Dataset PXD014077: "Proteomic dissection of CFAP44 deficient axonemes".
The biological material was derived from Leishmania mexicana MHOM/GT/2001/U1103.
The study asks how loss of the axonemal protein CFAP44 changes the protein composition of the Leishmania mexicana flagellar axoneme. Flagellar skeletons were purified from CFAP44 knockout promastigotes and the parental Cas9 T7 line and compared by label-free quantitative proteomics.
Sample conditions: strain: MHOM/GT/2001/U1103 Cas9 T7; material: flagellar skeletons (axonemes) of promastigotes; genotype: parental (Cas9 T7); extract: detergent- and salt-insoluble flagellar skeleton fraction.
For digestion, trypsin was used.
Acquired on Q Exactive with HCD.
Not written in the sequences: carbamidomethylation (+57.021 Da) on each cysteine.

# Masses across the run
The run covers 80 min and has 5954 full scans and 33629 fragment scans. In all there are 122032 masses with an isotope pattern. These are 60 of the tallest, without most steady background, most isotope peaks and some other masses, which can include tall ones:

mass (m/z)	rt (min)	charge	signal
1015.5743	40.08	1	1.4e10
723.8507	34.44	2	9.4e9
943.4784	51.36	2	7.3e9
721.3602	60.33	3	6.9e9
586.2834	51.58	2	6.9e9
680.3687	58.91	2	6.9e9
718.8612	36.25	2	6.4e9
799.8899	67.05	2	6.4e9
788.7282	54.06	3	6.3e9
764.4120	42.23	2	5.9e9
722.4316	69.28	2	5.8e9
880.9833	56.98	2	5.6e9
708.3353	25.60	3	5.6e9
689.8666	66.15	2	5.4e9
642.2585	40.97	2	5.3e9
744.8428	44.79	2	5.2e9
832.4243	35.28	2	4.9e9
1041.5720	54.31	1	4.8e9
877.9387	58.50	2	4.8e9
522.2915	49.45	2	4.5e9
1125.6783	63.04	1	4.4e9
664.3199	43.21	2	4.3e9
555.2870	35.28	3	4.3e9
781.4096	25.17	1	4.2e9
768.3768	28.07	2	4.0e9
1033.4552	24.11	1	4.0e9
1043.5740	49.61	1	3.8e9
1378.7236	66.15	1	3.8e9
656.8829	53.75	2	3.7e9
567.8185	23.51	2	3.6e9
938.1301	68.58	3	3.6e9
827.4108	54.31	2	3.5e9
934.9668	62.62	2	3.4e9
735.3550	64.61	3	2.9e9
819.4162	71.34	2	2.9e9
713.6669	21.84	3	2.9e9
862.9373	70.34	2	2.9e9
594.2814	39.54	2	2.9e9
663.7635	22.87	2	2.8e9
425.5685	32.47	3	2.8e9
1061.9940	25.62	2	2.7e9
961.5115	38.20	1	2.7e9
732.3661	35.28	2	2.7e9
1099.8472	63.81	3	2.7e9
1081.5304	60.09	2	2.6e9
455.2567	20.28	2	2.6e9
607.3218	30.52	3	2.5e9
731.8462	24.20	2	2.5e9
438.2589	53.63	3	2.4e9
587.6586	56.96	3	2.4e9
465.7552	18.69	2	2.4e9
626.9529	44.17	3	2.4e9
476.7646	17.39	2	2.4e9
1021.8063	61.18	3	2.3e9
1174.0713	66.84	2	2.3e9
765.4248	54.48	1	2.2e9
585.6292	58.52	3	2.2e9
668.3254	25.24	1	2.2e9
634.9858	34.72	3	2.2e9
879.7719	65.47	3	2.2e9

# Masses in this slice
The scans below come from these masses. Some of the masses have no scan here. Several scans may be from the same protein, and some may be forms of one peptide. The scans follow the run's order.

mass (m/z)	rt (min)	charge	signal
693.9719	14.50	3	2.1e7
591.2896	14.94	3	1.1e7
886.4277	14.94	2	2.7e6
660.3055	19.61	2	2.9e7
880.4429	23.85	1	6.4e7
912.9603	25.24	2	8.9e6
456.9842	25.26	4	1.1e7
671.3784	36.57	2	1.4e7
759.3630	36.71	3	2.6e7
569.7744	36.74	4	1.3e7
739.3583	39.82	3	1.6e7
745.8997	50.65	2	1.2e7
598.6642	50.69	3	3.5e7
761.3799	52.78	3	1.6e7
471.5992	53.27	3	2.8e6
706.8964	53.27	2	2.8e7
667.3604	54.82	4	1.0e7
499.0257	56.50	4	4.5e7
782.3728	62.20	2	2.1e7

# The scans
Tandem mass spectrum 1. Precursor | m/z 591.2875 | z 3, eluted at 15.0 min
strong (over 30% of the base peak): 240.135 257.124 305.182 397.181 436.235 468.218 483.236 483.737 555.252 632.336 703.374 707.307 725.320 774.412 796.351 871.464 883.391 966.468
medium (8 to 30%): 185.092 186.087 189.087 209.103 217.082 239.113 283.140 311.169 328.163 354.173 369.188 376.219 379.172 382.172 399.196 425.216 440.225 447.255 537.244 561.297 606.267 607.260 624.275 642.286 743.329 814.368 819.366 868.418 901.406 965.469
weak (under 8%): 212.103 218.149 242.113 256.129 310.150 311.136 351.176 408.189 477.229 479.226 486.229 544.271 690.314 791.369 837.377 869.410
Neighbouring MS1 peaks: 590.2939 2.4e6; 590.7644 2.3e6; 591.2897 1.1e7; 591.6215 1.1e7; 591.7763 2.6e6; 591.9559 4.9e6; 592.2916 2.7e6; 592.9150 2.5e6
Peak assignments:
mz,ion
703.374,y8
774.412,y9
468.218,b5
871.464,y10
632.336,y7
397.181,b4
725.320,b8-H2O
555.252,b6
305.182,y3
883.391,b10-H2O
240.135,int(PAA)
436.235,y10++
257.124,int(AAN)
796.351,b9-H2O
561.297,y6
537.244,b6-H2O
624.275,b7-H2O
376.219,y4
447.255,y5
379.172,b4-H2O
209.103,int(HA)
901.406,b10
440.225,a5
369.188,a4
239.113,int(TH)
743.329,b8
642.286,b7
814.368,b9
189.087,int(ST)
185.092,int(SP)
328.163,int(AAAN)
311.169,int(PAAA)
425.216,int(PAAAN)
186.087,int(AN)
690.314,b16-NH3++
310.150,int(ATH)
256.129,int(ASP)
544.271,y6-NH3
242.113,b3-H2O
218.149,y2
Proposed peptide: SATHASSTASPAAANAASAK, highly likely

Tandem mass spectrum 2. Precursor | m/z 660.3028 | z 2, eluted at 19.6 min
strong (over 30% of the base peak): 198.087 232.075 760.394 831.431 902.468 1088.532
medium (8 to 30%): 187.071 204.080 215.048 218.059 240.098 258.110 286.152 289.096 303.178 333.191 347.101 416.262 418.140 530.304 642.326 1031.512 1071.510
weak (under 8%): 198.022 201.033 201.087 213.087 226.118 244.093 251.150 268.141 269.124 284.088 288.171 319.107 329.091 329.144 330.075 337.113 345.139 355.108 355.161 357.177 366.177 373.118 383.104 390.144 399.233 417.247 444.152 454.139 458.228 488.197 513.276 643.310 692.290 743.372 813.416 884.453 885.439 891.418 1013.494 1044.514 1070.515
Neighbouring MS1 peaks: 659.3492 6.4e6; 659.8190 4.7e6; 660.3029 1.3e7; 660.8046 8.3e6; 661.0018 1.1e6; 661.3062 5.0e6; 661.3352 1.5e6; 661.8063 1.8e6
Peak assignments:
mz,ion
1088.532,y10
902.468,y8
831.431,y7
760.394,y6
232.075,b2
530.304,y4
347.101,int(CGE)
204.080,a2
1031.512,y9
289.096,b3
286.152,y2-NH3
303.178,y2
258.110,int(GEA)
416.262,y3
418.140,b4
240.098,int(GEA-H2O)
218.059,int(CG)
1071.510,y10-NH3
187.071,int(GE)
642.326,y5-NH3
1070.515,y10-H2O
513.276,y4-NH3
329.144,int(GEAA)
885.439,y8-NH3
201.087,int(EA)
1013.494,y9-H2O
884.453,y8-H2O
399.233,y3-NH3
390.144,a4
813.416,y7-H2O
329.091,int(CGE-H2O)
345.139,int(TEN)
743.372,y6-NH3
458.228,int(TENL)
357.177,int(ENL)
244.093,int(EN)
Proposed peptide: ACGEAATENLQR, almost certain

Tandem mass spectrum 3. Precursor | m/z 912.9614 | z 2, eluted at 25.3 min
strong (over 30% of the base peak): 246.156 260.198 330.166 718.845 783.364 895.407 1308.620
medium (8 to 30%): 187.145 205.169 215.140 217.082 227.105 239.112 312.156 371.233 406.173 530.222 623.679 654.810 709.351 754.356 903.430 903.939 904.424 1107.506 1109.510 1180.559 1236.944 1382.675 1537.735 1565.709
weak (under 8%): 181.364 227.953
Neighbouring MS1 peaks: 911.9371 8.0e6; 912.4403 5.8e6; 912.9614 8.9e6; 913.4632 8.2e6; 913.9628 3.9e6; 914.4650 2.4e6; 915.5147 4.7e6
Peak assignments:
mz,ion
783.364,b13++
330.166,b3
1308.620,b11
260.198,y2
718.845,b12++
654.810,b11++
371.233,y3-H2O
903.939,parent-H2O++
215.140,b2
1109.510,b9
1565.709,b13
1382.675,y11
312.156,b3-H2O
709.351,b6
1180.559,b10
187.145,a2
217.082,int(TD)
Proposed peptide: LTDLEHERDAQQELK, almost certain

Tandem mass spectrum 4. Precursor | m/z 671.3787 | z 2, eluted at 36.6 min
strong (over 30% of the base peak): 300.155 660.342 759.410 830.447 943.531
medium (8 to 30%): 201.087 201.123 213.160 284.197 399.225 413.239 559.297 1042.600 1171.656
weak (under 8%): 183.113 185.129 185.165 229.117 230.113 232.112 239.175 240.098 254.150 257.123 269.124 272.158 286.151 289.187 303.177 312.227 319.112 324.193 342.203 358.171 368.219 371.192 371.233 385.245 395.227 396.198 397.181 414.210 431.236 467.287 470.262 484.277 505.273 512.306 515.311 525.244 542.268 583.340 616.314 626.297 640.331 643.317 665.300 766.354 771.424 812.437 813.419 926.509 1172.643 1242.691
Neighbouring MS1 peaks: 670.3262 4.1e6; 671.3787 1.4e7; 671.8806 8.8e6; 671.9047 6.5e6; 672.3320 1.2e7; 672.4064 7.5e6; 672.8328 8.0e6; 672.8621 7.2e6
Peak assignments:
mz,ion
830.447,y7
943.531,y8
300.155,b3
660.342,y5
759.410,y6
1042.600,y9
201.087,int(AE)
559.297,y4
201.123,int(VT)
413.239,int(AEVL)
399.225,b4
284.197,int(VLA)
213.160,int(VL)
229.117,int(EV)
183.113,int(VT-H2O)
431.236,y3
272.158,a3
286.151,y2-NH3
185.129,int(LA)
185.165,int(VL-CO)
643.317,y5-NH3
303.177,y2
385.245,int(LAVT)
230.113,int(TQ)
414.210,y3-NH3
542.268,y4-NH3
813.419,y7-NH3
512.306,b5
342.203,int(EVL)
324.193,int(EVL-H2O)
926.509,y8-NH3
583.340,b6
812.437,y7-H2O
358.171,int(TQQ)
257.123,int(QQ)
Proposed peptide: VAEVLAVTQQQR, almost certain

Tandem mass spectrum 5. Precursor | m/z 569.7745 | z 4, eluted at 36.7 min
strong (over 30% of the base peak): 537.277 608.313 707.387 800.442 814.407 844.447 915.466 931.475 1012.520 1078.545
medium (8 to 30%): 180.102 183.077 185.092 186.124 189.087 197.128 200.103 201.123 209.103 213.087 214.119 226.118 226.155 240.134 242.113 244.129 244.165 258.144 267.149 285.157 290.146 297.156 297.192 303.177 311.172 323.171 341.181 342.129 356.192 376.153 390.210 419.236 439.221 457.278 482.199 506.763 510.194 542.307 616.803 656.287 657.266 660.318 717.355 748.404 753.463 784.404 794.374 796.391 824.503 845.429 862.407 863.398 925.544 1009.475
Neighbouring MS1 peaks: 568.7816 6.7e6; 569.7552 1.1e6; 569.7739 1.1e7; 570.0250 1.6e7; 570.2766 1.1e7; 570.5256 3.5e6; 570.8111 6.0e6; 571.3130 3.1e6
Peak assignments:
mz,ion
608.313,y6
1078.545,y10
931.475,y9
537.277,y5
844.447,y8
707.387,y7
794.374,y15++
189.087,b2
390.210,y4
240.134,int(TVG-H2O)
242.113,b3-H2O
258.144,int(TVG)
303.177,y3
Proposed peptide: STAQTTVGEDAHFSHVAFSGAR, highly likely
Probable co-eluting peptide: TAAAAAAAALTAPAKPAAAK [z=3] - b3 244.129, y5 457.278, y8 753.463, y9 824.503, y10 925.544

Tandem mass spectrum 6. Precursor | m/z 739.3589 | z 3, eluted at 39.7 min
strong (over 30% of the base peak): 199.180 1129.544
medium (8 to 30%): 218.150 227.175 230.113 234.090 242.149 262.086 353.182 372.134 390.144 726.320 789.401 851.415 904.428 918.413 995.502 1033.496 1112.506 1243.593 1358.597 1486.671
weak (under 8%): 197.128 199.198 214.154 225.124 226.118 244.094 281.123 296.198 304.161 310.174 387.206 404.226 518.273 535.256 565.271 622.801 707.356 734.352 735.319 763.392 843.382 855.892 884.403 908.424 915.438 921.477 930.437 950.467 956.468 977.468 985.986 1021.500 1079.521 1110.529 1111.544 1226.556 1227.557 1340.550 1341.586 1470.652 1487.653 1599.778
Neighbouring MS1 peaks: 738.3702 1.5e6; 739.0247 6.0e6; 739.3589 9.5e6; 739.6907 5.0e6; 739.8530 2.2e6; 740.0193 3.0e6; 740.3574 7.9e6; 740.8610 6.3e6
Peak assignments:
mz,ion
199.180,a2
1129.544,y9
390.144,int(CTQ)
227.175,b2
230.113,int(TQ)
789.401,y6
218.150,y2
1243.593,y10
1358.597,y11
904.428,y7
234.090,int(CT-CO)
372.134,int(CTQ-H2O)
262.086,int(CT)
726.320,int(PQDRDN)
1486.671,y12
242.149,int(QL)
1112.506,y9-NH3
387.206,b3
1341.586,y11-NH3
244.094,int(QD)
404.226,y3
1111.544,y9-H2O
518.273,y4
565.271,y9++
1227.557,y10-NH3 13C
855.892,y14-NH3++
1226.556,y10-NH3
214.154,int(QL-CO)
735.319,y12-NH3++
226.118,int(PQ)
Proposed peptide: LLCTQLQDNPQDRDNWAK via the M+1 peak, almost certain

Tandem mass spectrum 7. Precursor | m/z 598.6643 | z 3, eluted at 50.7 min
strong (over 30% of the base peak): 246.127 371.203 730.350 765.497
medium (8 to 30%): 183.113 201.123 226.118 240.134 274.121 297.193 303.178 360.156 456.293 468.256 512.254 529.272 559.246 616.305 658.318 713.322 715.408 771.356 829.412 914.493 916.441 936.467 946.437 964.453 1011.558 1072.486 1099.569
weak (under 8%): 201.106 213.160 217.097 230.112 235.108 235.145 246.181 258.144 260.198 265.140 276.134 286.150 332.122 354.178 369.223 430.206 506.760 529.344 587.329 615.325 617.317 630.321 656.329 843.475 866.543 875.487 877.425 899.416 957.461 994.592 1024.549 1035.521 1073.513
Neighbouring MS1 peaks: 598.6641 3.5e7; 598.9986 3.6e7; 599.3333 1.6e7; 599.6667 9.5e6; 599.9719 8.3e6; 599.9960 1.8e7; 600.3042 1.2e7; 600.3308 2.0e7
Peak assignments: -
Proposed peptide: no peptide assigned

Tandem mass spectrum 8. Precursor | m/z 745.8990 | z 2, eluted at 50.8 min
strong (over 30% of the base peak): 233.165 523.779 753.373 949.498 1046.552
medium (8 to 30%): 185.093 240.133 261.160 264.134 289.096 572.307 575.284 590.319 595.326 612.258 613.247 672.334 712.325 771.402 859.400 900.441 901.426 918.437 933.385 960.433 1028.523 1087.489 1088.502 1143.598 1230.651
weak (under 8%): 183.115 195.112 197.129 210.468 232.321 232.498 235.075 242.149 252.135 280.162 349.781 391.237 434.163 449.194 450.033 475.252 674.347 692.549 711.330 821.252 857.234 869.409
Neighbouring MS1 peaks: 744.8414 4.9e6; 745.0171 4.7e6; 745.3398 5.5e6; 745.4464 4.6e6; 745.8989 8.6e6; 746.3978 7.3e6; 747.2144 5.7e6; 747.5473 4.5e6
Peak assignments:
mz,ion
1046.552,y9
949.498,y8
523.779,y9++
233.165,a2
753.373,y6
1143.598,y10
261.160,b2
185.093,int(SP)
1230.651,y11
590.319,y5
575.284,int(PVYSQ)
672.334,int(PPVYSQ)
572.307,y10++
195.112,int(PP)
475.252,y8++
391.237,int(PPPV)
674.347,int(PVYSQV)
197.129,int(PV)
Proposed peptide: LFSPPPVYSQVEK, almost certain

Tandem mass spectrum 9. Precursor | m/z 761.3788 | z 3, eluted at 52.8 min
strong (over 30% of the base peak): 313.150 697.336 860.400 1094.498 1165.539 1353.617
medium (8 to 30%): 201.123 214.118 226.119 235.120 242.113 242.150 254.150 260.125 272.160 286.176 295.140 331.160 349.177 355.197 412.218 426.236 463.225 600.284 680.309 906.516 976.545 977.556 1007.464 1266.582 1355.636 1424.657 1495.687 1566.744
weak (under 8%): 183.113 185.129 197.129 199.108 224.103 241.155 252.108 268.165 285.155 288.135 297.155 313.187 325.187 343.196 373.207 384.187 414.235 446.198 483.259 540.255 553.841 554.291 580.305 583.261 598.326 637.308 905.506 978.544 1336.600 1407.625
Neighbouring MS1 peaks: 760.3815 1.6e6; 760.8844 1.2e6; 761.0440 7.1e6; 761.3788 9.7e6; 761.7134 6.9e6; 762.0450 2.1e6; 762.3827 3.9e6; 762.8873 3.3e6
Peak assignments:
mz,ion
697.336,y6
1094.498,y9
860.400,y7
1353.617,y12
1165.539,y10
242.113,int(SAT-H2O)
1424.657,y13
1266.582,y11
1007.464,y8
1495.687,y14
1566.744,y15
242.150,int(AVA)
680.309,y6-NH3
331.160,int(SATA)
600.284,y5
463.225,y4
260.125,int(SAT)
272.160,int(ALS)
355.197,b4-H2O
254.150,int(ALS-H2O)
286.176,b3
201.123,int(LS)
349.177,y3
235.120,int(PH)
426.236,b5-H2O
214.118,int(AAA)
313.187,int(AVAA)
268.165,b3-H2O
252.108,int(HN)
446.198,y4-NH3
183.113,int(LS-H2O)
343.196,int(ALSA)
1336.600,y12-NH3
1407.625,y13-NH3
373.207,b4
583.261,y5-NH3
185.129,int(AL)
598.326,b7-H2O
Proposed peptide: TALSATAVAAASTASFYPHNSSR via the M+1 peak, almost certain

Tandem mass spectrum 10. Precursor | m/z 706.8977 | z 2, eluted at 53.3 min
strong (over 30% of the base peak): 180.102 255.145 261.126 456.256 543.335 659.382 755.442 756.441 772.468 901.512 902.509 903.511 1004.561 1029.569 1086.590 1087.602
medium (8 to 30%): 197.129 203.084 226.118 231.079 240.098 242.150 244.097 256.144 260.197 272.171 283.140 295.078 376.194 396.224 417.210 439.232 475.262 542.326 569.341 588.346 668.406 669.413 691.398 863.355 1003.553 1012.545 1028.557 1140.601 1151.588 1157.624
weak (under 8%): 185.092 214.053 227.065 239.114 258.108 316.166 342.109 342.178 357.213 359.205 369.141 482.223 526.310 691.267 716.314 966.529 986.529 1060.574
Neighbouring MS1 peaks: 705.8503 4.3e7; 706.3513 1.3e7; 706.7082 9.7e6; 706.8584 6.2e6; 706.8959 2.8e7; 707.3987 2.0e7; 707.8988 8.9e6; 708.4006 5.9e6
Peak assignments:
mz,ion
1029.569,y9
659.382,y6
755.442,y7-NH3
901.512,y8
772.468,y7
475.262,y4
376.194,y3
588.346,y5
1012.545,y9-NH3
1140.601,y10-NH3
1157.624,y10
Proposed peptide: AALQQELALVSNR, almost certain
Probable co-eluting peptide: IM[Oxidation]M[Oxidation]TFSVIPSPR [z=2] - b2 261.126, y2 272.171, y3 359.205, y4 456.256, y5 569.341, y6 668.406, y8 902.509, y9 1003.553

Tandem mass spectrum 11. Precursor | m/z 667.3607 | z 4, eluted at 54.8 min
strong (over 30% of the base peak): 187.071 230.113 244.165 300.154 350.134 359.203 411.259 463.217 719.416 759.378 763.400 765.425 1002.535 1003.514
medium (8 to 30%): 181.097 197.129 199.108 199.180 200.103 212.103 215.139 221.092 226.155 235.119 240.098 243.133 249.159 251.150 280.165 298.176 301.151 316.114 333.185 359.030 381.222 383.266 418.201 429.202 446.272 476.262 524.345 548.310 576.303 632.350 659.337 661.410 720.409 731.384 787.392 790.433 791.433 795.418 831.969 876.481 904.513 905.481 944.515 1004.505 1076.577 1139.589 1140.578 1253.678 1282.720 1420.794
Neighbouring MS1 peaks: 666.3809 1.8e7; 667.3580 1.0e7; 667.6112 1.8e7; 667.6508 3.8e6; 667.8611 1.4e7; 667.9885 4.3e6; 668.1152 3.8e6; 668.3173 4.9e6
Peak assignments:
mz,ion
1002.535,y9
350.134,b3
244.165,y2
719.416,y6
411.259,int(PTVL)
300.154,int(GEL)
463.217,b4
221.092,b2
1139.589,y10
1004.505,b9
576.303,b5
298.176,int(PTV)
905.481,y8
548.310,a5
301.151,int(TQA)
831.969,y15++
524.345,int(PTVLL)
280.165,int(PTV-H2O)
476.262,int(PQLH)
659.337,b6-H2O
226.155,y2-H2O
381.222,y3
787.392,b7-H2O
Proposed peptide: YGELLTQAQPTVLLHPGEPQLHPK, highly likely

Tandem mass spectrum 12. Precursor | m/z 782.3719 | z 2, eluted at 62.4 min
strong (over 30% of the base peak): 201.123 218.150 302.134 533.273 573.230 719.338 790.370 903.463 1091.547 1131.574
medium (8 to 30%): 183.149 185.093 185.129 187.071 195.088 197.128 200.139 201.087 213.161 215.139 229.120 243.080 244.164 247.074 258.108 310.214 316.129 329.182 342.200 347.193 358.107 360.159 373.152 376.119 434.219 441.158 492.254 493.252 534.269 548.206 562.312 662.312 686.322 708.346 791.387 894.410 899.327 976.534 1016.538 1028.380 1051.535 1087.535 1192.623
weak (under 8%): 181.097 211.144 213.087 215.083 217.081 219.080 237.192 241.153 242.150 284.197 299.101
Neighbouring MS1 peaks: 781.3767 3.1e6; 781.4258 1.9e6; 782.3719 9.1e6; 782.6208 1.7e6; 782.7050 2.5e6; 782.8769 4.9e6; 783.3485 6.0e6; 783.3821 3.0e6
Peak assignments:
mz,ion
719.338,y6
790.370,y7
302.134,b3
903.463,y8
533.273,y4
218.150,y2
201.123,y2-NH3
1131.574,y10
258.108,int(AGE)
185.129,int(LA)
316.129,int(EW)
358.107,int(EMD-H2O)
1016.538,y9
329.182,y3-H2O
201.087,int(AE)
229.120,int(DL)
347.193,y3
360.159,int(MDL)
376.119,int(EMD)
200.139,y2-H2O
373.152,int(GEW)
548.206,b5
662.312,y5
247.074,int(MD)
342.200,int(DLL)
187.071,int(GE)
219.080,int(MD-CO)
242.150,int(LAG)
Proposed peptide: TAEMDLLAGEWEAK, almost certain

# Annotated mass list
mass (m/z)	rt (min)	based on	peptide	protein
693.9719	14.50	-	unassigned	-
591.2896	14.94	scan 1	SATHASSTASPAAANAASAK	Dynein regulatory complex protein 9 (E9ATJ9)
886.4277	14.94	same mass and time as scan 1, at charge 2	SATHASSTASPAAANAASAK	Dynein regulatory complex protein 9 (E9ATJ9)
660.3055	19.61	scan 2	ACGEAATENLQR	Dynein regulatory complex protein 9 (E9ATJ9)
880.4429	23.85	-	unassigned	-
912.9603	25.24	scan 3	LTDLEHERDAQQELK	Dynein regulatory complex protein 9 (E9ATJ9)
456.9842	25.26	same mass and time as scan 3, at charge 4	LTDLEHERDAQQELK	Dynein regulatory complex protein 9 (E9ATJ9)
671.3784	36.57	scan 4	VAEVLAVTQQQR	Dynein regulatory complex protein 9 (E9ATJ9)
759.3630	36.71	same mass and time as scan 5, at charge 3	STAQTTVGEDAHFSHVAFSGAR	Dynein regulatory complex protein 9 (E9ATJ9)
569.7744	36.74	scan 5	STAQTTVGEDAHFSHVAFSGAR	Dynein regulatory complex protein 9 (E9ATJ9)
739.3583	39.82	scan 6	LLCTQLQDNPQDRDNWAK via the M+1 peak	Dynein regulatory complex protein 9 (E9ATJ9)
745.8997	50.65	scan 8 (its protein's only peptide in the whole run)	LFSPPPVYSQVEK	Uncharacterized protein (E9AJC0) (rests on one peptide)
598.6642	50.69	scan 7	unassigned	-
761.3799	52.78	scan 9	TALSATAVAAASTASFYPHNSSR via the M+1 peak	Dynein regulatory complex protein 9 (E9ATJ9)
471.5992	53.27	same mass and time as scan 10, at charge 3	AALQQELALVSNR	Dynein regulatory complex protein 9 (E9ATJ9)
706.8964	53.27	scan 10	AALQQELALVSNR	Dynein regulatory complex protein 9 (E9ATJ9)
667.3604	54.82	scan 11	YGELLTQAQPTVLLHPGEPQLHPK	Dynein regulatory complex protein 9 (E9ATJ9)
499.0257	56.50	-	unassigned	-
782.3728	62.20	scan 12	TAEMDLLAGEWEAK	Dynein regulatory complex protein 9 (E9ATJ9)

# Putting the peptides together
- Scans 1, 2, 3, 4, 5, 6, 9, 10, 11 and 12: 10 peptides of Dynein regulatory complex protein 9 (LMXM_36_4150, E9ATJ9). These scans cover residues 4-23, 100-122, 142-153, 174-197, 208-220, 227-244, 294-315, 454-465, 503-516 and 542-556 of its 616 residues.